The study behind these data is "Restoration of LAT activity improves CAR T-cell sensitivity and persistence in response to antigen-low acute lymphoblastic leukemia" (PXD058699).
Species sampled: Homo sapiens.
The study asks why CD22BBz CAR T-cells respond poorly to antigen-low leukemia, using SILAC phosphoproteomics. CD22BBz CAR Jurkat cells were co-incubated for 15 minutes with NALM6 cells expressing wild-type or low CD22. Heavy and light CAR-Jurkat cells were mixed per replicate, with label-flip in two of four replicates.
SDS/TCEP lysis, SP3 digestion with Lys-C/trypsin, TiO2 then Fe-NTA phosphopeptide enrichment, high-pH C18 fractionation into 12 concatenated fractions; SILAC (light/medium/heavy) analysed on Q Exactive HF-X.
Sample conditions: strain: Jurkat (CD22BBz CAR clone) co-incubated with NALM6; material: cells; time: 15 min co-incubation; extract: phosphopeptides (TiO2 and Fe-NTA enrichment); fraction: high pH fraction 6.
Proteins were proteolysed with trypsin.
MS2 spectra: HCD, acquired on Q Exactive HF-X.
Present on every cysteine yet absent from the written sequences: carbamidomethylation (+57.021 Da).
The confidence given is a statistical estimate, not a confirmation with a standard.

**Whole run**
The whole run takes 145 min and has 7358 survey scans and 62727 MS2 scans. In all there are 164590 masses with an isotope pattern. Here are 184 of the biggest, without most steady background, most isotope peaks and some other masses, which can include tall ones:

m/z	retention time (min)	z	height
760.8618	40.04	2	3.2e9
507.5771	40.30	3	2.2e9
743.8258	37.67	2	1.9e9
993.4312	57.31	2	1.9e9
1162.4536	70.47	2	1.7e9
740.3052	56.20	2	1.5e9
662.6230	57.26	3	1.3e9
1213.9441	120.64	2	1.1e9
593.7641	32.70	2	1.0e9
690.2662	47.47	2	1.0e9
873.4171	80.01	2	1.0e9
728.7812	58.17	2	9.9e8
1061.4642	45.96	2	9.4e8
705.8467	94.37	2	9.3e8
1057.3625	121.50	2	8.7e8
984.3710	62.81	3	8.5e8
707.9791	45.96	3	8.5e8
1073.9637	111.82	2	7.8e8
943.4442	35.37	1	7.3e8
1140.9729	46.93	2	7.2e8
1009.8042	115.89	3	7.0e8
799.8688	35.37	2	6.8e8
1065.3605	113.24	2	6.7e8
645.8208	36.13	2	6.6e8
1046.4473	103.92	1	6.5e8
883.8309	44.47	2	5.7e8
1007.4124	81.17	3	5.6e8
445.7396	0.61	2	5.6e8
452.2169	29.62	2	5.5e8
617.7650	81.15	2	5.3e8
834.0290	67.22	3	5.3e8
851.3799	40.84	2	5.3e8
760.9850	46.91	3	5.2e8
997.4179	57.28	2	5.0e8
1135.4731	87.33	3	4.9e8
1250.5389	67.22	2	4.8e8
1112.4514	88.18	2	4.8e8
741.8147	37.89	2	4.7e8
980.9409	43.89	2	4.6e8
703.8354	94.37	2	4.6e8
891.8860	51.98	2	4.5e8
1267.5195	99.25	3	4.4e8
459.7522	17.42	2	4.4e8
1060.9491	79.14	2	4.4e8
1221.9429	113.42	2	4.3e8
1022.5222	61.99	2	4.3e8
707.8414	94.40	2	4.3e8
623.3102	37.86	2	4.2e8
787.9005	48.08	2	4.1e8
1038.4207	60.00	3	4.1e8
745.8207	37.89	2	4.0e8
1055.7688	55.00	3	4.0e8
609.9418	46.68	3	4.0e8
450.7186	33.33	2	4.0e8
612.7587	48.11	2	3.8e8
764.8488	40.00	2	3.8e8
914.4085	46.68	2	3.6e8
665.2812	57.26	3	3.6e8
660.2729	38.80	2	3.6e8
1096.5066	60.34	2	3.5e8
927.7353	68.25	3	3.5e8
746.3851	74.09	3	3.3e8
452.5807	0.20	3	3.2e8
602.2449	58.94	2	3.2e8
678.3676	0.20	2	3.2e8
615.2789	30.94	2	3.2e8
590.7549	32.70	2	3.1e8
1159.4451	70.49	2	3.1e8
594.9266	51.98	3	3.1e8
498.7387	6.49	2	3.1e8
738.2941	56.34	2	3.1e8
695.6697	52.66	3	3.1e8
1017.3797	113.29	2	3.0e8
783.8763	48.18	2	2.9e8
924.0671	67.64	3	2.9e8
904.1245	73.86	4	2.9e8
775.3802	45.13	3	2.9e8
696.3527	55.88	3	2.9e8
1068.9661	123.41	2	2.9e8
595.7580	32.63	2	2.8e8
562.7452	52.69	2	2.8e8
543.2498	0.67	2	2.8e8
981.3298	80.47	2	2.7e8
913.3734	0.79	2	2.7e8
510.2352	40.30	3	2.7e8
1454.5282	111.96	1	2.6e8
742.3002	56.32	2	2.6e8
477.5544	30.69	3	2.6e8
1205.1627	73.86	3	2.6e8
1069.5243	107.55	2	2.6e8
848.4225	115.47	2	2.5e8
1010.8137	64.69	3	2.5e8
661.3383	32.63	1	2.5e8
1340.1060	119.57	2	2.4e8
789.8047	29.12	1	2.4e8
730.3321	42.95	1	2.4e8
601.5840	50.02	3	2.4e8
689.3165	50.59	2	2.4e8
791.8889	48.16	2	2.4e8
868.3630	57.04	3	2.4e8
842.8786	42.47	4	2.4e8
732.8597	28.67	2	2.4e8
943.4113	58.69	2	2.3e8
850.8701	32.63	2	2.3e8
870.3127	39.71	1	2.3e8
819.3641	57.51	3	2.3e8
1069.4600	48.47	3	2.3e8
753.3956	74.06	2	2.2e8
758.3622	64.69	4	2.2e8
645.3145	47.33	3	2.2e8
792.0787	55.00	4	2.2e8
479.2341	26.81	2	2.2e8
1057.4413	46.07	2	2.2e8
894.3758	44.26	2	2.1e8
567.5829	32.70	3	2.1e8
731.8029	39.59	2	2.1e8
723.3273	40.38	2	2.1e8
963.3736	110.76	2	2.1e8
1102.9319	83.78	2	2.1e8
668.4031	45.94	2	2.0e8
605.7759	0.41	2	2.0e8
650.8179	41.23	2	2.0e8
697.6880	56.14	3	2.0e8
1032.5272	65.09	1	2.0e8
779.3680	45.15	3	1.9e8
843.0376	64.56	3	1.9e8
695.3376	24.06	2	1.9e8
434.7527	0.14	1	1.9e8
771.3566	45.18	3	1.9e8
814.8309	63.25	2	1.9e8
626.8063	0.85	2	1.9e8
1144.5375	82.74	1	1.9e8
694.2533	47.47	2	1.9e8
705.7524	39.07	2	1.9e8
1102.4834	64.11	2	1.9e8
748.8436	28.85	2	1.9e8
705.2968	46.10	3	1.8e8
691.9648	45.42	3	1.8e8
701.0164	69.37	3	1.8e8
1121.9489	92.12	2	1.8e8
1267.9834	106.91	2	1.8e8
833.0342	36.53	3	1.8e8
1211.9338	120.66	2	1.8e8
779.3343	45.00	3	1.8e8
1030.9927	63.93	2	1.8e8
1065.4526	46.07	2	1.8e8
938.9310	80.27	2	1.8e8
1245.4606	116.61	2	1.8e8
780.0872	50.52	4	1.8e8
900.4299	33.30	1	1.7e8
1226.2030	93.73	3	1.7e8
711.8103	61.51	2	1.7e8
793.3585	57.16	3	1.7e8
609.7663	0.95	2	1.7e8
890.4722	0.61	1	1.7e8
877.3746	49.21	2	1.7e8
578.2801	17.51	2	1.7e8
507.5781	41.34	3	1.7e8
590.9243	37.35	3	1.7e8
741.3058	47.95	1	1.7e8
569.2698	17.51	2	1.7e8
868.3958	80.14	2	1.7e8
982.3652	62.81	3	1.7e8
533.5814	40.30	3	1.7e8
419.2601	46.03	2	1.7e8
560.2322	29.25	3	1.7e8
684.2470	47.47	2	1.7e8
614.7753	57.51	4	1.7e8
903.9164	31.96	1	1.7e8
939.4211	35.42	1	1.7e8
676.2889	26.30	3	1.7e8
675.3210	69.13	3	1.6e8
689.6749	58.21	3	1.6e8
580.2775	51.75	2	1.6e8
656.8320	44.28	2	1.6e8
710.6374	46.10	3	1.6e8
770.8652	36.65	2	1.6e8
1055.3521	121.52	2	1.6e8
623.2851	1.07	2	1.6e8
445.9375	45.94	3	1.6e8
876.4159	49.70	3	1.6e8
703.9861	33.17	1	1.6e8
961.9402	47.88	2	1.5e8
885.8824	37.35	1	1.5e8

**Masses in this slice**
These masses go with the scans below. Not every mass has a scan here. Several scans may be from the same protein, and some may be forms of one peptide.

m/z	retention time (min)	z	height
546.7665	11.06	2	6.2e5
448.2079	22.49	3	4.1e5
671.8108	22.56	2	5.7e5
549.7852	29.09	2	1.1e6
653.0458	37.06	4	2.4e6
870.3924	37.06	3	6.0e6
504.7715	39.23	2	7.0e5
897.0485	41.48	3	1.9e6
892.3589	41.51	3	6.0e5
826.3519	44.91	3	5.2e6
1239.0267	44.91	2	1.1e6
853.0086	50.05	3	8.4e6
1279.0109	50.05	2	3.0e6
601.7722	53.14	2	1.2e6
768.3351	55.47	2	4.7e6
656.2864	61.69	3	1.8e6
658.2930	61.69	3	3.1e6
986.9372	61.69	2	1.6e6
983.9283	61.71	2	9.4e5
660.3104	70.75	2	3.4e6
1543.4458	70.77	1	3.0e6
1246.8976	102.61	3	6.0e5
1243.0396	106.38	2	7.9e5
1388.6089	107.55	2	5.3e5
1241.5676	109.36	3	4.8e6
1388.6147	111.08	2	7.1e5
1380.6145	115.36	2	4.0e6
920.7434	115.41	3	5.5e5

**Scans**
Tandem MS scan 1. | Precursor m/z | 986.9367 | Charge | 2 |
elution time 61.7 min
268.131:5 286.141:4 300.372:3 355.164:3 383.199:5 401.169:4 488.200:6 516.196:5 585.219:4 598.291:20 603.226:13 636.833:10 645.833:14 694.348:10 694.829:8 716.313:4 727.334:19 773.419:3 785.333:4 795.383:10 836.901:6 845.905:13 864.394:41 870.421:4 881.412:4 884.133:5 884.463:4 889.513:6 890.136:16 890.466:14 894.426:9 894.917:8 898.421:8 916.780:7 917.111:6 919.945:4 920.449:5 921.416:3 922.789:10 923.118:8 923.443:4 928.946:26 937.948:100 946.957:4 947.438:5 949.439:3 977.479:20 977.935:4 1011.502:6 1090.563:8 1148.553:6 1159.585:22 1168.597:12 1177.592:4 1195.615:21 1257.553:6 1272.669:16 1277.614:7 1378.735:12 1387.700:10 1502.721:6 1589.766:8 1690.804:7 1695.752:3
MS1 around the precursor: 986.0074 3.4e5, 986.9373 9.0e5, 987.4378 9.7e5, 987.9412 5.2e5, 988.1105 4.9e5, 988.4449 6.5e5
Explained peaks:
- 383.199: y3
- 598.291: y5
- 727.334: y6
- 864.394: y7
- 977.479: y8
- 1090.563: y9
- 1257.553: y10
- 286.141: b3
- 488.200: b5
- 603.226: b6
- 716.313: b7
- 1159.585: y10-H3PO4
- 1272.669: y11-H3PO4
- 636.833: y11-H3PO4++
- 1387.700: y12-H3PO4
- 694.348: y12-H3PO4++
- 1502.721: y13-H3PO4
- 1589.766: y14-H3PO4
- 795.383: y14-H3PO4++
- 1690.804: y15-H3PO4
- 845.905: y15-H3PO4++
- 894.426: y16-H3PO4++
- 268.131: b3-H2O
- 355.164: b4-H2O
- 585.219: b6-H2O
- 785.333: b8-H3PO4
- 898.421: b9-H3PO4
- 1011.502: b10-H3PO4
- 1148.553: b11-H3PO4
- 1277.614: b12-H3PO4
- 937.948: p-H3PO4++
- 977.935: p-H2O++
- 401.169: int(PTSD)
- 516.196: int(PTSDD)
Best candidate: SPTSDDIS[Phospho]LLHESQSDR[Label:13C(6)]
Match probability: 99%
Source protein: RING finger protein 11 (RNF11, Q9Y3C5)

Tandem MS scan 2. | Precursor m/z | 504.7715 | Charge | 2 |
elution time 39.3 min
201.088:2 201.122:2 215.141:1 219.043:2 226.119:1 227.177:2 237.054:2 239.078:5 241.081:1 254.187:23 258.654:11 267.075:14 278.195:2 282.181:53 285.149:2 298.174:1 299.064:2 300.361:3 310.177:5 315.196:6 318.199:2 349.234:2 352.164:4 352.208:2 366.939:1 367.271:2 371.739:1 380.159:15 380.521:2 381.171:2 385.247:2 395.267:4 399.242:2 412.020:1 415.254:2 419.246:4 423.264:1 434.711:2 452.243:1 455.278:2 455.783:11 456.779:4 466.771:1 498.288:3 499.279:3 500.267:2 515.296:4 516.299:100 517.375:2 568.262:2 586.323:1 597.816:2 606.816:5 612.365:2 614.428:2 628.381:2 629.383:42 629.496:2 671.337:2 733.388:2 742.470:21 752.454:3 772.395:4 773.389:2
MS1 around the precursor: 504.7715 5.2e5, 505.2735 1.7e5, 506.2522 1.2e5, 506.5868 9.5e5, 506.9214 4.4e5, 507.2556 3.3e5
Explained peaks:
- 318.199: y2
- 419.246: y3
- 516.299: y4
- 258.654: y4++
- 629.383: y5
- 315.196: y5++
- 742.470: y6
- 371.739: y6++
- 267.075: b2
- 380.159: b3
- 498.288: y4-H2O
- 282.181: b3-H3PO4
- 395.267: b4-H3PO4
- 239.078: a2
- 352.164: a3
- 455.783: p-H3PO4++
- 227.177: int(LL)
Best candidate: S[Phospho]VLLPTHR[Label:13C(6)]
Match probability: 99%
Source protein: RNA demethylase ALKBH5 (ALKBH5, Q6P6C2)

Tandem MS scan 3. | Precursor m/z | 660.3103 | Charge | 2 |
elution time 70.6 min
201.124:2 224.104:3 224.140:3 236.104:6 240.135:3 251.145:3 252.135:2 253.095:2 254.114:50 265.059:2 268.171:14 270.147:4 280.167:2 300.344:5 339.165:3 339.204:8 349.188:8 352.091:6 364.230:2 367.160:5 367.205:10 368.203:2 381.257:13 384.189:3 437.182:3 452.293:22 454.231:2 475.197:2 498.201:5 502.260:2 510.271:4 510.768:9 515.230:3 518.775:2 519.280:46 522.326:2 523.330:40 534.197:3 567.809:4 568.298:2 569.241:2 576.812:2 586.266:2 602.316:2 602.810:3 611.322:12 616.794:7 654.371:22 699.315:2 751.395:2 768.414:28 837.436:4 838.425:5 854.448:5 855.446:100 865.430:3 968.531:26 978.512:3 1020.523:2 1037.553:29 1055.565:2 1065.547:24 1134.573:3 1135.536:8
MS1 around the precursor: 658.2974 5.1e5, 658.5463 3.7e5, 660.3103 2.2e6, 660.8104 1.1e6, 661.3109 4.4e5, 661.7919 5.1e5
Explained peaks:
- 268.171: y2
- 381.257: y3
- 452.293: y4
- 523.330: y5
- 654.371: y6
- 768.414: y7
- 855.446: y8
- 968.531: y9
- 1135.536: y10
- 616.794: y11++
- 352.091: b3
- 251.145: y2-NH3
- 364.230: y3-NH3
- 837.436: y8-H2O
- 838.425: y8-NH3
- 1037.553: y10-H3PO4
- 519.280: y10-H3PO4++
- 567.809: y11-H3PO4++
- 254.114: b3-H3PO4
- 454.231: b5-H3PO4
- 534.197: b5-H2O
- 699.315: b7-H3PO4
- 611.322: p-H3PO4++
- 201.124: int(IS)
- 265.059: int(PS[Phospho])
Best candidate: SPS[Phospho]ISNMAALSR[Label:13C(6)]
Match probability: 95%
Source protein: Anaphase-promoting complex subunit 1 (ANAPC1, Q9H1A4)

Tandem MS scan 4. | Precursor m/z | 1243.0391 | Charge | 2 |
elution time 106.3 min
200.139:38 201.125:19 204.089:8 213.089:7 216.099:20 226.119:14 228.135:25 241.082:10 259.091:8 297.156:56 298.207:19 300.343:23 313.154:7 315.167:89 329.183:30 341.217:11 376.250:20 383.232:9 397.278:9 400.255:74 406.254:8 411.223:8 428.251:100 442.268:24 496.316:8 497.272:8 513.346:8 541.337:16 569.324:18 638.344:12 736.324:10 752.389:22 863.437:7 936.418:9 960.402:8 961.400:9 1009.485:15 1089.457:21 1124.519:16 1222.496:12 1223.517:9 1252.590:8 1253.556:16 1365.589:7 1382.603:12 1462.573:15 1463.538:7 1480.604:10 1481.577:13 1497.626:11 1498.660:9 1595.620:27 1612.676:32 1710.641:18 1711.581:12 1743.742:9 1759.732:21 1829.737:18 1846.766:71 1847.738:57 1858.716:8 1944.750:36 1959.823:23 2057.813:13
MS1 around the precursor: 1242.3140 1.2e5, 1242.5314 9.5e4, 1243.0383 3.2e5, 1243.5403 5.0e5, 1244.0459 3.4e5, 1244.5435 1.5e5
Explained peaks:
- 298.207: y2
- 397.278: y3
- 569.324: y5
- 736.324: y6
- 1222.496: y10
- 1480.604: y12
- 1595.620: y13
- 1710.641: y14
- 1944.750: y16
- 2057.813: y17
- 201.125: b2
- 315.167: b3
- 428.251: b4
- 541.337: b5
- 638.344: y6-H3PO4
- 752.389: y7-H3PO4
- 960.402: y8-H2O
- 961.400: y8-NH3
- 1009.485: y9-H3PO4
- 1089.457: y9-H2O
- 1124.519: y10-H3PO4
- 1253.556: y11-H3PO4
- 1382.603: y12-H3PO4
- 1462.573: y12-H2O
- 1463.538: y12-NH3
- 1497.626: y13-H3PO4
- 1612.676: y14-H3PO4
- 1759.732: y15-H3PO4
- 1846.766: y16-H3PO4
- 1959.823: y17-H3PO4
- 297.156: b3-H2O
- 411.223: b4-NH3
- 400.255: a4
- 513.346: a5
- 200.139: int(NI-CO)
- 216.099: int(TN)
- 228.135: int(NI)
- 329.183: int(TNI)
- 341.217: int(NII)
- 442.268: int(TNII)
Best candidate: VTNIISFDDEEDEQNS[Phospho]GDVFK[Label:2H(4)]
Match probability: 99%
Source protein: Sorting nexin-29 (SNX29, Q8TEQ0)

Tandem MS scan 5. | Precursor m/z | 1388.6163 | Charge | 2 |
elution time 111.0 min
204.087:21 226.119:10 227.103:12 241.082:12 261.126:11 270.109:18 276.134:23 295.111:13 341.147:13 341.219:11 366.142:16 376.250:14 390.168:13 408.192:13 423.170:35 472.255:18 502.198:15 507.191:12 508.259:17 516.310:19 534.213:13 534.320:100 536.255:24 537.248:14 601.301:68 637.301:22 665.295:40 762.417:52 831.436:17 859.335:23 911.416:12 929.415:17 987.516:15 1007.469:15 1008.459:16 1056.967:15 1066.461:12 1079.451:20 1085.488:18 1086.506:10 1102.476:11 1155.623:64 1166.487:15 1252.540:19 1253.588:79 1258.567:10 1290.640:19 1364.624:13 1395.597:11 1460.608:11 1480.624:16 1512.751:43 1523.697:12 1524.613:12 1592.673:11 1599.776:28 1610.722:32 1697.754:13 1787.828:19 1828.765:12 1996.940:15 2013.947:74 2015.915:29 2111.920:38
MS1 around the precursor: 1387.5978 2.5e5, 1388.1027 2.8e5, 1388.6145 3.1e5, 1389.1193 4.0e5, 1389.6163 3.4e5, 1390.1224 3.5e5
Explained peaks:
- 534.320: y5
- 762.417: y7
- 929.415: y8
- 1085.488: y10
- 1253.588: y12
- 1610.722: y15
- 1697.754: y16
- 2111.920: y20
- 276.134: b3
- 423.170: b4
- 536.255: b5
- 665.295: b6
- 1079.451: b10
- 1166.487: b11
- 516.310: y5-H2O
- 831.436: y8-H3PO4
- 911.416: y8-H2O
- 987.516: y10-H3PO4
- 1155.623: y12-H3PO4
- 1364.624: y13-H2O
- 1512.751: y15-H3PO4
- 1599.776: y16-H3PO4
- 1787.828: y18-H3PO4
- 2013.947: y20-H3PO4
- 1007.469: y20-H3PO4++
- 472.255: b5-CH4SO
- 601.301: b6-CH4SO
- 508.259: a5
- 637.301: a6
- 226.119: int(PAG)
- 227.103: int(EP)
- 261.126: int(M[Oxidation]L)
- 295.111: int(FM[Oxidation])
- 390.168: int(M[Oxidation]LE)
- 502.198: int(PEGMS)
Best candidate: GAFM[Oxidation]LEPEGMSPMEPAGVS[Phospho]PMPGTQK[Label:2H(4)]
Match probability: 90%
Source protein: Condensin-2 complex subunit H2 (NCAPH2, Q6IBW4)

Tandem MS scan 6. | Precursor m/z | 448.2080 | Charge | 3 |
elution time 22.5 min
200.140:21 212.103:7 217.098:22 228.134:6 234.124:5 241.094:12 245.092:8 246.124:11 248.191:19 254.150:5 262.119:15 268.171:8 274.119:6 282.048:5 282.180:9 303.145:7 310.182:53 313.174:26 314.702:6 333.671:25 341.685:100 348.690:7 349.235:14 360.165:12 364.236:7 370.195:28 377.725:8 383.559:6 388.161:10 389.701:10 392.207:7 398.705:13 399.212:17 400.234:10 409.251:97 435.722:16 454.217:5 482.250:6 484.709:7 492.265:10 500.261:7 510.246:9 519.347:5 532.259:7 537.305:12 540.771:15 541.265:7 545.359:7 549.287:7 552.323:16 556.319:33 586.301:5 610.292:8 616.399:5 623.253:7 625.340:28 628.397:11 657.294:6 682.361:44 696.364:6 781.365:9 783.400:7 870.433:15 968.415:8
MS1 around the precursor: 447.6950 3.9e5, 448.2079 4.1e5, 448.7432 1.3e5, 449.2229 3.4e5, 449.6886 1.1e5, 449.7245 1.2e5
Explained peaks:
- 248.191: y2
- 657.294: y5
- 968.415: y8
- 484.709: y8++
- 262.119: b2
- 348.690: y6-H3PO4++
- 783.400: y7-H3PO4
- 392.207: y7-H3PO4++
- 870.433: y8-H3PO4
- 435.722: y8-H3PO4++
- 492.265: y9-H3PO4++
- 549.287: y10-H3PO4++
- 245.092: b2-NH3
- 234.124: a2
Best candidate: FNISSHNQS[Phospho]PK[Label:2H(4)]
Match probability: 90%
Source protein: Anaphase-promoting complex subunit 1 (ANAPC1, Q9H1A4)

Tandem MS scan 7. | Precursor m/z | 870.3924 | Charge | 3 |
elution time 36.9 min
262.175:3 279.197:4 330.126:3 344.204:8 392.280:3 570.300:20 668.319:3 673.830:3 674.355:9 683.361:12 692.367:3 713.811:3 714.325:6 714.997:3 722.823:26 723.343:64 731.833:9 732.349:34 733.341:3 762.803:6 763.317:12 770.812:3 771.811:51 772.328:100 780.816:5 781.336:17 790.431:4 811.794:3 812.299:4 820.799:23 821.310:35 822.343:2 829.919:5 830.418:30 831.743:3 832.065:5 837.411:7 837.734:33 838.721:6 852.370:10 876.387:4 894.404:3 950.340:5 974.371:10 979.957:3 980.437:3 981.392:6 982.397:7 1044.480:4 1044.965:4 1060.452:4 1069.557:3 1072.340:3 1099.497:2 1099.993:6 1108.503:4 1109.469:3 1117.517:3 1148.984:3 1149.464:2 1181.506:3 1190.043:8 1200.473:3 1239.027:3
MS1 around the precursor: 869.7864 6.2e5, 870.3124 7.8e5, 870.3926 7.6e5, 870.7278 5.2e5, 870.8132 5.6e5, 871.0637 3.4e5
Explained peaks:
- 279.197: y2
- 392.280: y3
- 1069.557: y8
- 830.418: y13++
- 1239.027: y19++
- 668.319: b5
- 950.340: b7
- 770.812: b12++
- 981.392: b15++
- 262.175: y2-NH3
- 979.957: y16-H3PO4++
- 1044.480: y17-H3PO4++
- 1108.503: y18-H3PO4++
- 1148.984: y18-NH3++
- 1190.043: y19-H3PO4++
- 852.370: b7-H3PO4
- 1060.452: b17-H3PO4++
- 837.734: p-H3PO4+++
Best candidate: K[Label:2H(4)]YQEDS[Phospho]DPER[Label:13C(6)]SDYEEQQLQK[Label:2H(4)]
Match probability: 99%
Source protein: RNA demethylase ALKBH5 (ALKBH5, Q6P6C2)

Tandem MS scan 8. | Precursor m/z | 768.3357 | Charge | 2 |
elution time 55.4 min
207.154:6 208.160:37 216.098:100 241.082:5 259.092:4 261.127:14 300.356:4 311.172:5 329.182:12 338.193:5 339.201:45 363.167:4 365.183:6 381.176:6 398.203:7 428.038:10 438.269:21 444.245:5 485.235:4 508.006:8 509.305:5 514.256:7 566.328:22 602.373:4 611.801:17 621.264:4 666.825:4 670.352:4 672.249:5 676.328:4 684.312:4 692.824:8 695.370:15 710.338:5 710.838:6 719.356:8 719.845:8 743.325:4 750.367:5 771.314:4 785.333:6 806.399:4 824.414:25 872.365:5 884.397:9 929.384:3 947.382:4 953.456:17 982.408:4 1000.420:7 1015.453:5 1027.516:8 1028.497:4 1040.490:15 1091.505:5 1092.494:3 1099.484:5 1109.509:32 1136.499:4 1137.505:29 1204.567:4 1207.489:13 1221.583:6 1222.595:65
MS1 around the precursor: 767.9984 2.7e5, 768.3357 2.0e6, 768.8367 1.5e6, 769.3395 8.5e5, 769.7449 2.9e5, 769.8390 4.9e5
Explained peaks:
- 208.160: y2
- 339.201: y3
- 438.269: y4
- 509.305: y5
- 566.328: y6
- 695.370: y7
- 824.414: y8
- 953.456: y9
- 1040.490: y10
- 1207.489: y11
- 216.098: b2
- 329.182: b3
- 806.399: y8-H2O
- 1109.509: y11-H3PO4
- 1222.595: y12-H3PO4
- 611.801: y12-H3PO4++
- 311.172: b3-H2O
- 398.203: b4-H3PO4
- 485.235: b5-H3PO4
- 743.325: b7-H3PO4
- 872.365: b8-H3PO4
- 929.384: b9-H3PO4
- 1000.420: b10-H3PO4
- 1099.484: b11-H3PO4
- 241.082: int(EE-H2O)
- 259.092: int(EE)
Best candidate: SQLS[Phospho]SEEEGAVMGK[Label:2H(4)]
Match probability: 99%
Source protein: Centrosomal protein of 162 kDa (CEP162, Q5TB80)

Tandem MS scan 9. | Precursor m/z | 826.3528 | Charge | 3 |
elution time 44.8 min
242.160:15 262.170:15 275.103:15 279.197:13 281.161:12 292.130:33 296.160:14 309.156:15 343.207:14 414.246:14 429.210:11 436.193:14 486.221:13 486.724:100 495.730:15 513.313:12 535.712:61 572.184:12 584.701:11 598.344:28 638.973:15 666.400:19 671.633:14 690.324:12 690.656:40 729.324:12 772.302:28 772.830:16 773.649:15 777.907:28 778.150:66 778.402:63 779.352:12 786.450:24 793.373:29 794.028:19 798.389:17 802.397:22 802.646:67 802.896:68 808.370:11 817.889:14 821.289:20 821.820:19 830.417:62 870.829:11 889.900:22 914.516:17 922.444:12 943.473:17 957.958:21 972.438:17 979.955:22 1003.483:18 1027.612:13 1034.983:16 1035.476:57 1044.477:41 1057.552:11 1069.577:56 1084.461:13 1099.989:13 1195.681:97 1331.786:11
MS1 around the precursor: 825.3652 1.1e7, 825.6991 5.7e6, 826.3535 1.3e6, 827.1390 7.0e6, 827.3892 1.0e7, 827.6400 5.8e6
Explained peaks:
- 279.197: y2
- 830.417: y13++
- 292.130: b2
- 262.170: y2-NH3
- 922.444: y15-H3PO4++
- 979.955: y16-H3PO4++
- 1044.477: y17-H3PO4++
- 1084.461: y17-H2O++
- 275.103: b2-NH3
Best candidate: YQEDS[Phospho]DPER[Label:13C(6)]SDYEEQQLQK[Label:2H(4)]
Match probability: 90%
Source protein: RNA demethylase ALKBH5 (ALKBH5, Q6P6C2)

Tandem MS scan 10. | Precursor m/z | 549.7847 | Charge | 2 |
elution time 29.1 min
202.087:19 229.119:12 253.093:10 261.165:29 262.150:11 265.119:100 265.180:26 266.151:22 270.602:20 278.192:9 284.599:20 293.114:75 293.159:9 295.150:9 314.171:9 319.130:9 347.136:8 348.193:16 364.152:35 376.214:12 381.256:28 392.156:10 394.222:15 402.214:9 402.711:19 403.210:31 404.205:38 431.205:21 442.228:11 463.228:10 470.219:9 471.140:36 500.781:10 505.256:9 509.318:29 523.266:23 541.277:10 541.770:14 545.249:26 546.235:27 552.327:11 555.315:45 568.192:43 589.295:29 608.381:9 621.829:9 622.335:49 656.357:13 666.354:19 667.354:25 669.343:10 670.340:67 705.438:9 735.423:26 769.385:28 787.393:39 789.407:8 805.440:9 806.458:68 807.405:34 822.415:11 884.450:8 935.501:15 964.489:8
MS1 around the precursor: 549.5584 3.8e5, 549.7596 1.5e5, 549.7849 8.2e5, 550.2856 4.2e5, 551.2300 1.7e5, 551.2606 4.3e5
Explained peaks:
- 265.180: y2
- 394.222: y3
- 523.266: y4
- 622.335: y5
- 735.423: y6
- 806.458: y7
- 935.501: y8
- 293.114: b2
- 364.152: b3
- 376.214: y3-H2O
- 505.256: y4-H2O
- 265.119: a2
- 541.277: p-NH3++
- 314.171: int(EAI)
Best candidate: YEAIVEENK[Label:2H(4)]
Match probability: 99%
Source protein: c-Myc-binding protein (MYCBP, Q99417)

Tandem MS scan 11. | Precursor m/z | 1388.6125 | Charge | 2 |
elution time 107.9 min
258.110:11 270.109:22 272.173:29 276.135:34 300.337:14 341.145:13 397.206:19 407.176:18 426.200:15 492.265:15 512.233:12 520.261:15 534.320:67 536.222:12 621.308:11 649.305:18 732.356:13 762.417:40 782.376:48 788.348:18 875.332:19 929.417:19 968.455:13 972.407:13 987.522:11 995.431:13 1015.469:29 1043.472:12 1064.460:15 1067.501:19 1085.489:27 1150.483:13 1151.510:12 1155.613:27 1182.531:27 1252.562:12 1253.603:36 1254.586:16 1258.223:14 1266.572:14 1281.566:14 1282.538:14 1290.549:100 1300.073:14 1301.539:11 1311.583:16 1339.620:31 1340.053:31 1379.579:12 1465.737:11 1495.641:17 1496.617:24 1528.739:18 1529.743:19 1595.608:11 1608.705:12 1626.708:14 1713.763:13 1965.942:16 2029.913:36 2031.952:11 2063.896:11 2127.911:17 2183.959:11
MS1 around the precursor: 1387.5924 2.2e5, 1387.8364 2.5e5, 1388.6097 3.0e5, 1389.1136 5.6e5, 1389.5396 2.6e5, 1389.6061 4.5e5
The same precursor as scan 5, but 3 min earlier. A modification may sit on another residue here, which would move the fragments between the two sites. Shared peaks include scan 5's b3, y5, y7, y8, y10 and y12.
Explained peaks:
- 534.320: y5
- 762.417: y7
- 929.417: y8
- 1085.489: y10
- 1253.603: y12
- 1626.708: y15
- 1713.763: y16
- 2127.911: y20
- 1064.460: y20++
- 276.135: b3
- 407.176: b4
- 520.261: b5
- 649.305: b6
- 1150.483: b11
- 987.522: y10-H3PO4
- 1067.501: y10-H2O
- 1155.613: y12-H3PO4
- 1528.739: y15-H3PO4
- 1608.705: y15-H2O
- 2029.913: y20-H3PO4
- 1015.469: y20-H3PO4++
- 492.265: a5
- 621.308: a6
- 1339.620: p-H3PO4++
- 1529.743: y15-H3PO4 13C
Best candidate: GAFMLEPEGMSPM[Oxidation]EPAGVS[Phospho]PMPGTQK[Label:2H(4)]
Match probability: 90%
Source protein: Condensin-2 complex subunit H2 (NCAPH2, Q6IBW4)

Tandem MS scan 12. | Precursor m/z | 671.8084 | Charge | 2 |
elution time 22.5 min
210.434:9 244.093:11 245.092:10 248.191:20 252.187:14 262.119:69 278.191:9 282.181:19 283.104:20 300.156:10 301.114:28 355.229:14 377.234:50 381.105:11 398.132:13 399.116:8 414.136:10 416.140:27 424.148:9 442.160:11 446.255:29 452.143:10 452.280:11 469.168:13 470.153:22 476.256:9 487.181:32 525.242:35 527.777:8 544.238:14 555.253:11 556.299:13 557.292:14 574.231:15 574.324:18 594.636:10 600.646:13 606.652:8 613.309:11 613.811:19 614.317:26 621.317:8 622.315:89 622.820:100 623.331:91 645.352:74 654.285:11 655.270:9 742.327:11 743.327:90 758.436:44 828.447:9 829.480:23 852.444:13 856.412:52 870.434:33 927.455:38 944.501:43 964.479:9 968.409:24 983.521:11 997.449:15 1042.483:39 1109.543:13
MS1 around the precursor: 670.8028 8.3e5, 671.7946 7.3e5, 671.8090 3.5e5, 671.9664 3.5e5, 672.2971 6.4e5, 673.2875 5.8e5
Explained peaks:
- 248.191: y2
- 968.409: y8
- 262.119: b2
- 446.255: y4-NH3
- 870.434: y8-H3PO4
- 983.521: y9-H3PO4
- 245.092: b2-NH3
- 997.449: b9-H3PO4
- 622.820: p-H3PO4++
Best candidate: FNIS[Phospho]SHNQSPK[Label:2H(4)]
Match probability: 20%
Competing matches: FNISS[Phospho]HNQSPK[Label:2H(4)] (confidence 15%)
Source protein: Anaphase-promoting complex subunit 1 (ANAPC1, Q9H1A4), if the peptide is right

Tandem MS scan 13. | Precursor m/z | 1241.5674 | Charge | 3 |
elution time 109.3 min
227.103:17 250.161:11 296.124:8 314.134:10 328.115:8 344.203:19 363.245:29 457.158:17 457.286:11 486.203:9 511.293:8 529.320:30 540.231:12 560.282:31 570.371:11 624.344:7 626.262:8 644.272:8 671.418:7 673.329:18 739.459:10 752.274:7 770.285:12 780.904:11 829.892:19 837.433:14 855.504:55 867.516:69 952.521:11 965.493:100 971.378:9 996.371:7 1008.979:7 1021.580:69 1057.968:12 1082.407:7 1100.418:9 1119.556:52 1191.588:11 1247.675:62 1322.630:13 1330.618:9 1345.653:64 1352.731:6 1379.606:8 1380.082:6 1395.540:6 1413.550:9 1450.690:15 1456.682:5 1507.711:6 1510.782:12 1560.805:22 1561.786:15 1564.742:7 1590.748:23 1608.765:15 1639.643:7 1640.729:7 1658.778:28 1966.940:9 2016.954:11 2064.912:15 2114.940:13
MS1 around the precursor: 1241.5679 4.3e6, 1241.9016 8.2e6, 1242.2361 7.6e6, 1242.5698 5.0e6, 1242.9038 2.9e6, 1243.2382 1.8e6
Explained peaks:
- 344.203: y2
- 457.286: y3
- 570.371: y4
- 671.418: y5
- 855.504: y7
- 1119.556: y9
- 560.282: y9++
- 1345.653: y11
- 673.329: y11++
- 1658.778: y14
- 829.892: y14++
- 2114.940: y18
- 1057.968: y18++
- 1379.606: y24++
- 250.161: b2
- 363.245: b3
- 837.433: b7
- 965.493: b8
- 1191.588: b10
- 1322.630: b11
- 1450.690: b12
- 1507.711: b13
- 1608.765: b14
- 2064.912: b18
- 1021.580: y9-H3PO4
- 511.293: y9-H3PO4++
- 1247.675: y11-H3PO4
- 624.344: y11-H3PO4++
- 1456.682: y12-H2O
- 1560.805: y14-H3PO4
- 780.904: y14-H3PO4++
- 2016.954: y18-H3PO4
- 1008.979: y18-H3PO4++
- 1330.618: y24-H3PO4++
- 529.320: b5-H3PO4
- 739.459: b7-H3PO4
- 867.516: b8-H3PO4
- 1510.782: b14-H3PO4
- 1590.748: b14-H2O
- 1966.940: b18-H3PO4
- 227.103: int(PE)
- 296.124: int(TPD-H2O)
- 314.134: int(TPD)
- 328.115: int(PDD)
- 457.158: int(PDDE)
- 486.203: int(QPEM)
- 540.231: int(PSEPE)
- 644.272: int(PEMQGT)
Best candidate: SR[Label:13C(6)]IPS[Phospho]PLQPEMQGTPDDEPSEPEPS[Phospho]PSTLIYR[Label:13C(6)]
Match probability: 99%
Source protein: Protein lin-37 homolog (LIN37, Q96GY3)

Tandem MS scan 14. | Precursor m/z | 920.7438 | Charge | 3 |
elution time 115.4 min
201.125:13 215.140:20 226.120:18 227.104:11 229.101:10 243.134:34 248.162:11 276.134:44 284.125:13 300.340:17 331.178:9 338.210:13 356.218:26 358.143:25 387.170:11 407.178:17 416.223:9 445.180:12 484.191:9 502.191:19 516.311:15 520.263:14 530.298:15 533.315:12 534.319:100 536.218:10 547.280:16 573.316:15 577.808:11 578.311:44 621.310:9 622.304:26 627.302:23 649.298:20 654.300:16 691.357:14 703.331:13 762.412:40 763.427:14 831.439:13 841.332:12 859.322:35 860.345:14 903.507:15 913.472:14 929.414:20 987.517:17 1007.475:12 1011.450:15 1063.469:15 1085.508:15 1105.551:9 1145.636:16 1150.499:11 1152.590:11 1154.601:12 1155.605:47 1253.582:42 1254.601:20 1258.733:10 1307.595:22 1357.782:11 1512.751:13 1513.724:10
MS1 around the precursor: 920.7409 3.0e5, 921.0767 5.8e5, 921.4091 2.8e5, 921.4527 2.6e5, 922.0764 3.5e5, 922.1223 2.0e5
Compared with scan 11, this peptide measures about 16.00 Da lighter. Shared peaks include that scan's b5, b6, b11, y5, y7, y8, y10 and y12.
Explained peaks:
- 534.319: y5
- 762.412: y7
- 929.414: y8
- 1085.508: y10
- 1253.582: y12
- 627.302: y12++
- 276.134: b3
- 407.178: b4
- 520.263: b5
- 649.298: b6
- 1063.469: b10
- 1150.499: b11
- 516.311: y5-H2O
- 831.439: y8-H3PO4
- 416.223: y8-H3PO4++
- 1011.450: y9-NH3
- 987.517: y10-H3PO4
- 1155.605: y12-H3PO4
- 578.311: y12-H3PO4++
- 1512.751: y15-H3PO4
- 1007.475: y20-H3PO4++
- 1307.595: y24-H2O++
- 621.310: a6
- 215.140: int(LE-CO)
- 226.120: int(PAG)
- 227.104: int(EP)
- 229.101: int(PM)
- 243.134: int(LE)
- 284.125: int(PEG)
- 358.143: int(PME)
- 387.170: int(MPGT)
- 445.180: int(SPME)
Best candidate: GAFMLEPEGMSPMEPAGVS[Phospho]PMPGTQK[Label:2H(4)]
Match probability: 90%
Source protein: Condensin-2 complex subunit H2 (NCAPH2, Q6IBW4)

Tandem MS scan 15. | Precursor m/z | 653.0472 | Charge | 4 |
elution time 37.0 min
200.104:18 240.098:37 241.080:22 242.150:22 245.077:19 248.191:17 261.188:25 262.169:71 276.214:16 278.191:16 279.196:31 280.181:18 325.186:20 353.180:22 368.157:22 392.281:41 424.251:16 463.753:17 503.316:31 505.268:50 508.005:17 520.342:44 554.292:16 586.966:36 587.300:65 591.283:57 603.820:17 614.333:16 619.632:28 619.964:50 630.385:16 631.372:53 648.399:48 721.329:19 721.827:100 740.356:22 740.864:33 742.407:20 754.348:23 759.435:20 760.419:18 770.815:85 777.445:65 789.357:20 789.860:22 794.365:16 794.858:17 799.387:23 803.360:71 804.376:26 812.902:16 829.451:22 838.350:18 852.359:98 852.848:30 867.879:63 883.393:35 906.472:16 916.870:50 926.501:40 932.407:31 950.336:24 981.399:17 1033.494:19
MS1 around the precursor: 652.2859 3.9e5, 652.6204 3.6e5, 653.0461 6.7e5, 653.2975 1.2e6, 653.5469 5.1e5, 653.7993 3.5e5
The same neutral mass as scan 7, at another charge and at about the same time. The peaks in common include that scan's b7, b12++, b15++, y2 and y3.
Explained peaks:
- 279.196: y2
- 392.281: y3
- 520.342: y4
- 648.399: y5
- 777.445: y6
- 906.472: y7
- 424.251: b3
- 950.336: b7
- 770.815: b12++
- 852.359: b13++
- 916.870: b14++
- 981.399: b15++
- 261.188: y2-H2O
- 262.169: y2-NH3
- 503.316: y4-NH3
- 631.372: y5-NH3
- 759.435: y6-H2O
- 760.419: y6-NH3
- 721.827: b12-H3PO4++
- 803.360: b13-H3PO4++
- 867.879: b14-H3PO4++
- 932.407: b15-H3PO4++
- 242.150: int(QL)
- 245.077: int(ED)
- 591.283: int(PER[Label:13C(6)]SD)
- 754.348: int(PER[Label:13C(6)]SDY)
Best candidate: K[Label:2H(4)]YQEDS[Phospho]DPER[Label:13C(6)]SDYEEQQLQK[Label:2H(4)]
Match probability: 85%
Source protein: RNA demethylase ALKBH5 (ALKBH5, Q6P6C2)

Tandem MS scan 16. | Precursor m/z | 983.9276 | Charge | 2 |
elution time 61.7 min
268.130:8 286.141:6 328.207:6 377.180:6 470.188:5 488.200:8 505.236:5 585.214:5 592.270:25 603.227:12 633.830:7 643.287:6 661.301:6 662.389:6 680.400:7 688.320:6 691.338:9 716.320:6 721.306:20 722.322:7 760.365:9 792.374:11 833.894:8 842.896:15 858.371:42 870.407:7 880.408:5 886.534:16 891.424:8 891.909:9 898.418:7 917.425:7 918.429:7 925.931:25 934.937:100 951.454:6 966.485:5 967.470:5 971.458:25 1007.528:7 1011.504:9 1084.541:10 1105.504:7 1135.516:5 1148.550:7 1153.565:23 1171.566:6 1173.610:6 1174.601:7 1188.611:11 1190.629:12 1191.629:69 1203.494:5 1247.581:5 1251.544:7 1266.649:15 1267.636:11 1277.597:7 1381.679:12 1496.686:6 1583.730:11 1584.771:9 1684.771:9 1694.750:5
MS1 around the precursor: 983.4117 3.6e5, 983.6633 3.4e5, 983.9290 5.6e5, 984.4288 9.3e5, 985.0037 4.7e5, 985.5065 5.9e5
Relative to scan 1, this peptide measures about 6.02 Da lighter. Recurring here: scan 1's b3, b5 and b6. Shifted by that mass: scan 1's y3 to 377.180, y5 to 592.270, y6 to 721.306, y7 to 858.371, y8 to 971.458.
Explained peaks:
- 377.180: y3
- 505.236: y4
- 592.270: y5
- 721.306: y6
- 858.371: y7
- 971.458: y8
- 1084.541: y9
- 1251.544: y10
- 286.141: b3
- 488.200: b5
- 603.227: b6
- 1153.565: y10-H3PO4
- 1266.649: y11-H3PO4
- 633.830: y11-H3PO4++
- 1381.679: y12-H3PO4
- 691.338: y12-H3PO4++
- 1496.686: y13-H3PO4
- 1583.730: y14-H3PO4
- 792.374: y14-H3PO4++
- 1684.771: y15-H3PO4
- 842.896: y15-H3PO4++
- 891.424: y16-H3PO4++
- 268.130: b3-H2O
- 470.188: b5-H2O
- 585.214: b6-H2O
- 898.418: b9-H3PO4
- 1011.504: b10-H3PO4
- 1148.550: b11-H3PO4
- 1277.597: b12-H3PO4
- 1694.750: b16-H3PO4
- 934.937: p-H3PO4++
Best candidate: SPTSDDIS[Phospho]LLHESQSDR
Match probability: 99%
Source protein: RING finger protein 11 (RNF11, Q9Y3C5)

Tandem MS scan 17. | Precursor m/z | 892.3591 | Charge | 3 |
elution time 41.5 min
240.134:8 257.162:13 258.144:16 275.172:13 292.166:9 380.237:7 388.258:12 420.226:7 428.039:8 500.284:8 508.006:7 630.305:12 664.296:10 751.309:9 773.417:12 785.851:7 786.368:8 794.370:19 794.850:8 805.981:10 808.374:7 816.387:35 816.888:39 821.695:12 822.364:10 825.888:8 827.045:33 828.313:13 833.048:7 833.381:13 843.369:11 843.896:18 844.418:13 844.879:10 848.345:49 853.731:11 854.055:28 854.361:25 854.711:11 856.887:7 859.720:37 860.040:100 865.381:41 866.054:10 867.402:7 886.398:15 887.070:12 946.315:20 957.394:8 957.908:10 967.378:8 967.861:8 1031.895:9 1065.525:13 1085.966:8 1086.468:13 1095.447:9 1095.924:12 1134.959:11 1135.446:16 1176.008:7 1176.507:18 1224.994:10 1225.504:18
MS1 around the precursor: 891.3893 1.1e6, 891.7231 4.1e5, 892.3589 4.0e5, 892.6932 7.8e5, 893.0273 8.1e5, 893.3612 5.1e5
Explained peaks:
- 275.172: y2
- 388.258: y3
- 773.417: y6
- 1065.525: y8
- 865.381: y13++
- 292.166: b2
- 420.226: b3
- 664.296: b5
- 946.315: b7
- 257.162: y2-H2O
- 258.144: y2-NH3
- 816.387: y13-H3PO4++
- 957.394: y15-H3PO4++
- 1224.994: y19-H3PO4++
- 848.345: b7-H3PO4
- 816.888: y13-H3PO4++ 13C
- 1225.504: y19-H3PO4++ 13C
Best candidate: KYQEDS[Phospho]DPERS[Phospho]DYEEQQLQK
Match probability: 99%
Source protein: RNA demethylase ALKBH5 (ALKBH5, Q6P6C2)

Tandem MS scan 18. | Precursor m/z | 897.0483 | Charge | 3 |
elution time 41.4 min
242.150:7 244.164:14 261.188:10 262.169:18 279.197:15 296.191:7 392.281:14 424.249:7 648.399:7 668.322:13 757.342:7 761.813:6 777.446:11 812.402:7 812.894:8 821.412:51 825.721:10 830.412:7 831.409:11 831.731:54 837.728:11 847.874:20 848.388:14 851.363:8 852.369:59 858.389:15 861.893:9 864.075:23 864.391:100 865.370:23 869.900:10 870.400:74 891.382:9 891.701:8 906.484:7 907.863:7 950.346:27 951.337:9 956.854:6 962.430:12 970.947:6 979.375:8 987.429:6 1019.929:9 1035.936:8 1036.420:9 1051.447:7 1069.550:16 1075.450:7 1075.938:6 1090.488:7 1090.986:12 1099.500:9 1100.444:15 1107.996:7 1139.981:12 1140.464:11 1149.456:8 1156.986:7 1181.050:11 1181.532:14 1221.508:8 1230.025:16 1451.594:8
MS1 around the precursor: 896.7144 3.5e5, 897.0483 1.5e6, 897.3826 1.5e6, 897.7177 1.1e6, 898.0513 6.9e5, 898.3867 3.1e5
Against scan 15, this peptide measures about 79.96 Da heavier. Recurring here: scan 15's b3, b7, y2, y3, y5, y6 and y7. Shifted by that mass, divided by the ion's charge: that scan's b14++ to 956.854.
Explained peaks:
- 279.197: y2
- 392.281: y3
- 648.399: y5
- 777.446: y6
- 906.484: y7
- 1069.550: y8
- 870.400: y13++
- 296.191: b2
- 424.249: b3
- 668.322: b5
- 950.346: b7
- 956.854: b14++
- 261.188: y2-H2O
- 262.169: y2-NH3
- 821.412: y13-H3PO4++
- 861.893: y13-NH3++
- 962.430: y15-H3PO4++
- 1019.929: y16-H3PO4++
- 1230.025: y19-H3PO4++
- 852.369: b7-H3PO4
- 761.813: b12-H3PO4++
- 907.863: b14-H3PO4++
- 1036.420: b16-H3PO4++
- 1100.444: b17-H3PO4++
- 1156.986: b18-H3PO4++
- 864.391: p-H3PO4+++
- 242.150: int(QL)
Best candidate: K[Label:2H(4)]YQEDS[Phospho]DPER[Label:13C(6)]S[Phospho]DYEEQQLQK[Label:2H(4)]
Match probability: 99%
Source protein: RNA demethylase ALKBH5 (ALKBH5, Q6P6C2)

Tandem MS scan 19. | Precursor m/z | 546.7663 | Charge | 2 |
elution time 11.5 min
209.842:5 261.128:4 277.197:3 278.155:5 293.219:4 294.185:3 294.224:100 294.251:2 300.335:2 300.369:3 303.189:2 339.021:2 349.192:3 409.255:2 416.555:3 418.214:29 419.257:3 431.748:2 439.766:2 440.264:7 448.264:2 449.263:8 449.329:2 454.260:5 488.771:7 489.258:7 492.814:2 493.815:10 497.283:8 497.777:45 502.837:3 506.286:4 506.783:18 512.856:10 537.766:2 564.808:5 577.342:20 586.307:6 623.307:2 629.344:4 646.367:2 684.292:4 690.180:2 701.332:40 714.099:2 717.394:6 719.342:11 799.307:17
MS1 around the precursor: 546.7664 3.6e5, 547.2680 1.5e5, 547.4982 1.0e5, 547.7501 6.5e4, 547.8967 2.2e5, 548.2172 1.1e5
Explained peaks:
- 294.224: y2
- 409.255: y3
- 577.342: y5
- 489.258: y8++
- 278.155: b2
- 349.192: b3
- 684.292: b6
- 799.307: b7
- 277.197: y2-NH3
- 646.367: y6-H3PO4
- 717.394: y7-H3PO4
- 440.264: y8-H3PO4++
- 261.128: b2-NH3
- 418.214: b4-H3PO4
- 586.307: b6-H3PO4
- 701.332: b7-H3PO4
- 497.777: p-H3PO4++
- 537.766: p-H2O++
Best candidate: DR[Label:13C(6)]AS[Phospho]PADLR[Label:13C(6)]
Match probability: 99%
Source protein: E3 ubiquitin-protein ligase TRIM35 (TRIM35, Q9UPQ4)

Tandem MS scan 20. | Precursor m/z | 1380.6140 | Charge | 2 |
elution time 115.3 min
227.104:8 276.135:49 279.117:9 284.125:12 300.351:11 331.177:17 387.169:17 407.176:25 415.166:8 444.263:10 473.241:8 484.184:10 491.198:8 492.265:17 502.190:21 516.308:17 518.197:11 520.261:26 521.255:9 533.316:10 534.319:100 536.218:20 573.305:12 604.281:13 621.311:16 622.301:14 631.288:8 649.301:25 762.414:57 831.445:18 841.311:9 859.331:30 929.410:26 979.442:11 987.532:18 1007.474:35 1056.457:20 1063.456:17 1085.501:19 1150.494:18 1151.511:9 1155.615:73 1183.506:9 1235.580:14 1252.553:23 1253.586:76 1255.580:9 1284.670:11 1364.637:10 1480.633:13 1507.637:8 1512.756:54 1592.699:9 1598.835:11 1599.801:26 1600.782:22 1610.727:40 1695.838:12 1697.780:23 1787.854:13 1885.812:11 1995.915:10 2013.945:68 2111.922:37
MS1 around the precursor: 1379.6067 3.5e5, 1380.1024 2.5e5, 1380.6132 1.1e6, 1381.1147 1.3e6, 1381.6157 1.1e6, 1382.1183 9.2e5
Same neutral mass as scan 14, in a different charge state and at about the same time. Recurring here: that scan's b6, b10, b11, y5, y7, y8, y10 and y12.
Explained peaks:
- 534.319: y5
- 762.414: y7
- 929.410: y8
- 1085.501: y10
- 1253.586: y12
- 1610.727: y15
- 1885.812: y18
- 2111.922: y20
- 1056.457: y20++
- 276.135: b3
- 407.176: b4
- 520.261: b5
- 649.301: b6
- 1063.456: b10
- 1150.494: b11
- 1507.637: b14
- 516.308: y5-H2O
- 987.532: y10-H3PO4
- 1155.615: y12-H3PO4
- 1235.580: y12-H2O
- 1284.670: y13-H3PO4
- 1364.637: y13-H2O
- 1512.756: y15-H3PO4
- 1787.854: y18-H3PO4
- 2013.945: y20-H3PO4
- 1007.474: y20-H3PO4++
- 631.288: b6-H2O
- 492.265: a5
- 621.311: a6
- 227.104: int(EP)
- 279.117: int(FM)
- 284.125: int(PEG)
- 387.169: int(MPGT)
- 415.166: int(PEGM)
Best candidate: GAFMLEPEGMSPMEPAGVS[Phospho]PMPGTQK[Label:2H(4)]
Match probability: 99%
Source protein: Condensin-2 complex subunit H2 (NCAPH2, Q6IBW4)

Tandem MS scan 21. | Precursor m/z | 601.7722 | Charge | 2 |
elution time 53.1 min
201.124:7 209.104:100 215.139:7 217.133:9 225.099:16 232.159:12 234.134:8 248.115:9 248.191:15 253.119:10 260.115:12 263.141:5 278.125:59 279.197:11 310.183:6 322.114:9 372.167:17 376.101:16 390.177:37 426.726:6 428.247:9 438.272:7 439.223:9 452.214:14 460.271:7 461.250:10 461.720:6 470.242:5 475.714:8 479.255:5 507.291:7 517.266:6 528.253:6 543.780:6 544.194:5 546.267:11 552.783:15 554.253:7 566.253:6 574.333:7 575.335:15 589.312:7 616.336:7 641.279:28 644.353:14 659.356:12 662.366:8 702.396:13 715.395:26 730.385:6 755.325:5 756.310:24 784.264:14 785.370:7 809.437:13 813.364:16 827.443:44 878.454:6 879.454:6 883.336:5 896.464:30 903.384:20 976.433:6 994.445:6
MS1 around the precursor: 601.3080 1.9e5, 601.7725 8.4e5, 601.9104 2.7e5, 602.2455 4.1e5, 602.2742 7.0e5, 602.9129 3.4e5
Explained peaks:
- 253.119: y2
- 390.177: y3
- 546.267: y5
- 659.356: y6
- 730.385: y7
- 827.443: y8
- 994.445: y9
- 566.253: y10++
- 209.104: b2
- 376.101: b3
- 544.194: b5
- 813.364: b8
- 475.714: b9++
- 372.167: y3-H2O
- 528.253: y5-H2O
- 809.437: y8-H2O
- 896.464: y9-H3PO4
- 976.433: y9-H2O
- 517.266: y10-H3PO4++
- 278.125: b3-H3PO4
- 715.395: b8-H3PO4
- 426.726: b9-H3PO4++
- 470.242: b10-H3PO4++
- 785.370: a8
- 552.783: p-H3PO4++
- 225.099: int(HS)
- 438.272: int(PALGV)
Best candidate: AHS[Phospho]PALGVHSF
Match probability: 99%
Source protein: Anaphase-promoting complex subunit 1 (ANAPC1, Q9H1A4)

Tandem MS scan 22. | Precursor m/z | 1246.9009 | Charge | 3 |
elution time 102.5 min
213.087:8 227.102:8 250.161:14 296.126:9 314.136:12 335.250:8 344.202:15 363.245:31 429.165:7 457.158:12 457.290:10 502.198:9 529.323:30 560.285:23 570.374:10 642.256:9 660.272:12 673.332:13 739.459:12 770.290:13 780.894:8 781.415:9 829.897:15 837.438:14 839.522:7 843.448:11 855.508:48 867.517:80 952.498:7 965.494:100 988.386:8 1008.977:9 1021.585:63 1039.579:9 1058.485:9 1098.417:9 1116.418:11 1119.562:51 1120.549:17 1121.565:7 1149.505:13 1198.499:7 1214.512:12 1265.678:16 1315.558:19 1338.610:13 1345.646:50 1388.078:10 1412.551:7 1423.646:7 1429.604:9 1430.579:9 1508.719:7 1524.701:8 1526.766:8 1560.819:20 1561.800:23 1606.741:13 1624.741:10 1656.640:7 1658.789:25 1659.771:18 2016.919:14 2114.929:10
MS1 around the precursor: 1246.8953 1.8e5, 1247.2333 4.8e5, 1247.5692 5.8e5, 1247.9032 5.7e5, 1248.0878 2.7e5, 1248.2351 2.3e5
Relative to scan 13, this peptide measures about 16.00 Da heavier. Recurring here: scan 13's y7, y9, y9++, y11, y11++, y14, y14++ and y18. Shifted by that mass: scan 13's b11 to 1338.610, b14 to 1624.741.
Explained peaks:
- 344.202: y2
- 457.290: y3
- 570.374: y4
- 855.508: y7
- 1119.562: y9
- 560.285: y9++
- 1345.646: y11
- 673.332: y11++
- 1658.789: y14
- 829.897: y14++
- 2114.929: y18
- 250.161: b2
- 363.245: b3
- 837.438: b7
- 965.494: b8
- 1338.610: b11
- 1624.741: b14
- 1021.585: y9-H3PO4
- 1560.819: y14-H3PO4
- 1008.977: y18-H3PO4++
- 529.323: b5-H3PO4
- 739.459: b7-H3PO4
- 867.517: b8-H3PO4
- 1526.766: b14-H3PO4
- 1606.741: b14-H2O
- 2016.919: b18-CH4SO
- 335.250: a3
- 213.087: int(PD)
- 227.102: int(PE)
- 296.126: int(TPD-H2O)
- 314.136: int(TPD)
- 429.165: int(TPDD)
- 457.158: int(PDDE)
- 502.198: int(QPEM[Oxidation])
- 660.272: int(PEM[Oxidation]QGT)
Best candidate: SR[Label:13C(6)]IPS[Phospho]PLQPEM[Oxidation]QGTPDDEPSEPEPS[Phospho]PSTLIYR[Label:13C(6)]
Match probability: 90%
Source protein: Protein lin-37 homolog (LIN37, Q96GY3)

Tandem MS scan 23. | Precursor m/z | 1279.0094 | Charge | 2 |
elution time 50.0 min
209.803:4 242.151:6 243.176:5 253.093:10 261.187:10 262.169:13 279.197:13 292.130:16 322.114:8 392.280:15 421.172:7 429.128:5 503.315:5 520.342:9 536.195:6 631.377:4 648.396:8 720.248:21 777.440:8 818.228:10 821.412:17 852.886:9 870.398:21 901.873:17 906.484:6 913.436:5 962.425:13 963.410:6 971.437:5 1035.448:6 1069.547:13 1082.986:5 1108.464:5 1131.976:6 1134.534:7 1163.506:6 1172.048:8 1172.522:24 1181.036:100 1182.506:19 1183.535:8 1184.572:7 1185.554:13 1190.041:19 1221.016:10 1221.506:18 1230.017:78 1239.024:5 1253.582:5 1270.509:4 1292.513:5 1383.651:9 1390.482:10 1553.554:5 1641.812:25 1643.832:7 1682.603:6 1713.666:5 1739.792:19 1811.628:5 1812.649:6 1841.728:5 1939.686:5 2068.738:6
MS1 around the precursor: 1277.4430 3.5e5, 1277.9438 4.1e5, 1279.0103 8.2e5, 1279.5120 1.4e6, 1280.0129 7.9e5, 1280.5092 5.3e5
Relative to scan 9, the neutral mass is about 79.97 Da heavier. The peaks in common include scan 9's b2 and y2. Moved by the same mass, divided by the ion's charge: scan 9's y13++ to 870.398.
Explained peaks:
- 279.197: y2
- 392.280: y3
- 520.342: y4
- 648.396: y5
- 777.440: y6
- 906.484: y7
- 1069.547: y8
- 1184.572: y9
- 1739.792: y13
- 870.398: y13++
- 292.130: b2
- 421.172: b3
- 536.195: b4
- 818.228: b6
- 261.187: y2-H2O
- 262.169: y2-NH3
- 503.315: y4-NH3
- 631.377: y5-NH3
- 1641.812: y13-H3PO4
- 821.412: y13-H3PO4++
- 962.425: y15-H3PO4++
- 720.248: b6-H3PO4
- 1108.464: b9-H3PO4
- 1390.482: b11-H3PO4
- 1553.554: b12-H3PO4
- 1682.603: b13-H3PO4
- 1811.628: b14-H3PO4
- 1939.686: b15-H3PO4
- 1230.017: p-H3PO4++
- 242.151: int(QL)
Best candidate: YQEDS[Phospho]DPER[Label:13C(6)]S[Phospho]DYEEQQLQK[Label:2H(4)]
Match probability: 99%
Source protein: RNA demethylase ALKBH5 (ALKBH5, Q6P6C2)

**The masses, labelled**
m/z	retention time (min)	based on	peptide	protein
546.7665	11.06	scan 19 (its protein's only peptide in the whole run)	DR[Label:13C(6)]AS[Phospho]PADLR[Label:13C(6)]	TRIM35 (rests on one peptide)
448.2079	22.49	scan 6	FNISSHNQS[Phospho]PK[Label:2H(4)]	ANAPC1
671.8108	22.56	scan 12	FNIS[Phospho]SHNQSPK[Label:2H(4)] (only a guess)	ANAPC1, if the peptide is right
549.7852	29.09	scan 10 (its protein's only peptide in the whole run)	YEAIVEENK[Label:2H(4)]	MYCBP (rests on one peptide)
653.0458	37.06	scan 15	K[Label:2H(4)]YQEDS[Phospho]DPER[Label:13C(6)]SDYEEQQLQK[Label:2H(4)]	ALKBH5
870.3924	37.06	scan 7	K[Label:2H(4)]YQEDS[Phospho]DPER[Label:13C(6)]SDYEEQQLQK[Label:2H(4)]	ALKBH5
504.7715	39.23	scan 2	S[Phospho]VLLPTHR[Label:13C(6)]	ALKBH5
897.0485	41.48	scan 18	K[Label:2H(4)]YQEDS[Phospho]DPER[Label:13C(6)]S[Phospho]DYEEQQLQK[Label:2H(4)]	ALKBH5
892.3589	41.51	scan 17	KYQEDS[Phospho]DPERS[Phospho]DYEEQQLQK	ALKBH5
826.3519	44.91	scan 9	YQEDS[Phospho]DPER[Label:13C(6)]SDYEEQQLQK[Label:2H(4)]	ALKBH5
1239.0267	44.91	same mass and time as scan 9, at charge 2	YQEDS[Phospho]DPER[Label:13C(6)]SDYEEQQLQK[Label:2H(4)]	ALKBH5
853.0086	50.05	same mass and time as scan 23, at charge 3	YQEDS[Phospho]DPER[Label:13C(6)]S[Phospho]DYEEQQLQK[Label:2H(4)]	ALKBH5
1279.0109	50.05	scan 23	YQEDS[Phospho]DPER[Label:13C(6)]S[Phospho]DYEEQQLQK[Label:2H(4)]	ALKBH5
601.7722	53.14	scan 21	AHS[Phospho]PALGVHSF	ANAPC1
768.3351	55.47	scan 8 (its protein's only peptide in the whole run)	SQLS[Phospho]SEEEGAVMGK[Label:2H(4)]	CEP162 (rests on one peptide)
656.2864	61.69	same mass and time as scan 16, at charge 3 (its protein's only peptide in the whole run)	SPTSDDIS[Phospho]LLHESQSDR	RNF11 (rests on one peptide)
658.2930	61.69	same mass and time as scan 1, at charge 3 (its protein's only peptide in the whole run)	SPTSDDIS[Phospho]LLHESQSDR[Label:13C(6)]	RNF11 (rests on one peptide)
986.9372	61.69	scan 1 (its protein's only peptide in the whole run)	SPTSDDIS[Phospho]LLHESQSDR[Label:13C(6)]	RNF11 (rests on one peptide)
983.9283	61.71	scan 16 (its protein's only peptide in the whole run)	SPTSDDIS[Phospho]LLHESQSDR	RNF11 (rests on one peptide)
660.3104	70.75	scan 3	SPS[Phospho]ISNMAALSR[Label:13C(6)]	ANAPC1
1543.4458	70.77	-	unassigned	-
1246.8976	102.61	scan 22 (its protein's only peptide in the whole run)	SR[Label:13C(6)]IPS[Phospho]PLQPEM[Oxidation]QGTPDDEPSEPEPS[Phospho]PSTLIYR[Label:13C(6)]	LIN37 (rests on one peptide)
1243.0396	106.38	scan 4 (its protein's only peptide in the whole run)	VTNIISFDDEEDEQNS[Phospho]GDVFK[Label:2H(4)]	SNX29 (rests on one peptide)
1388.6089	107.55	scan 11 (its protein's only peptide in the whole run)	GAFMLEPEGMSPM[Oxidation]EPAGVS[Phospho]PMPGTQK[Label:2H(4)]	NCAPH2 (rests on one peptide)
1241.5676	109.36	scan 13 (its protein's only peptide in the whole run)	SR[Label:13C(6)]IPS[Phospho]PLQPEMQGTPDDEPSEPEPS[Phospho]PSTLIYR[Label:13C(6)]	LIN37 (rests on one peptide)
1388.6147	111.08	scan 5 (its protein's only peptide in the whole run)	GAFM[Oxidation]LEPEGMSPMEPAGVS[Phospho]PMPGTQK[Label:2H(4)]	NCAPH2 (rests on one peptide)
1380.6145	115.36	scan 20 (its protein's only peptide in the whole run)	GAFMLEPEGMSPMEPAGVS[Phospho]PMPGTQK[Label:2H(4)]	NCAPH2 (rests on one peptide)
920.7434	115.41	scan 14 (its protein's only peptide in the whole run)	GAFMLEPEGMSPMEPAGVS[Phospho]PMPGTQK[Label:2H(4)]	NCAPH2 (rests on one peptide)

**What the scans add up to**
- Scans 2, 7, 9, 15, 17, 18 and 23: 3 peptides of RNA demethylase ALKBH5 (ALKBH5, Q6P6C2). These scans cover residues 59-78 and 350-357 of its 394 residues.
- Scans 3, 6 and 21: 3 peptides of Anaphase-promoting complex subunit 1 (ANAPC1, Q9H1A4). These scans cover residues 341-363 and 369-379 of its 1944 residues. Scan 12 may belong here too.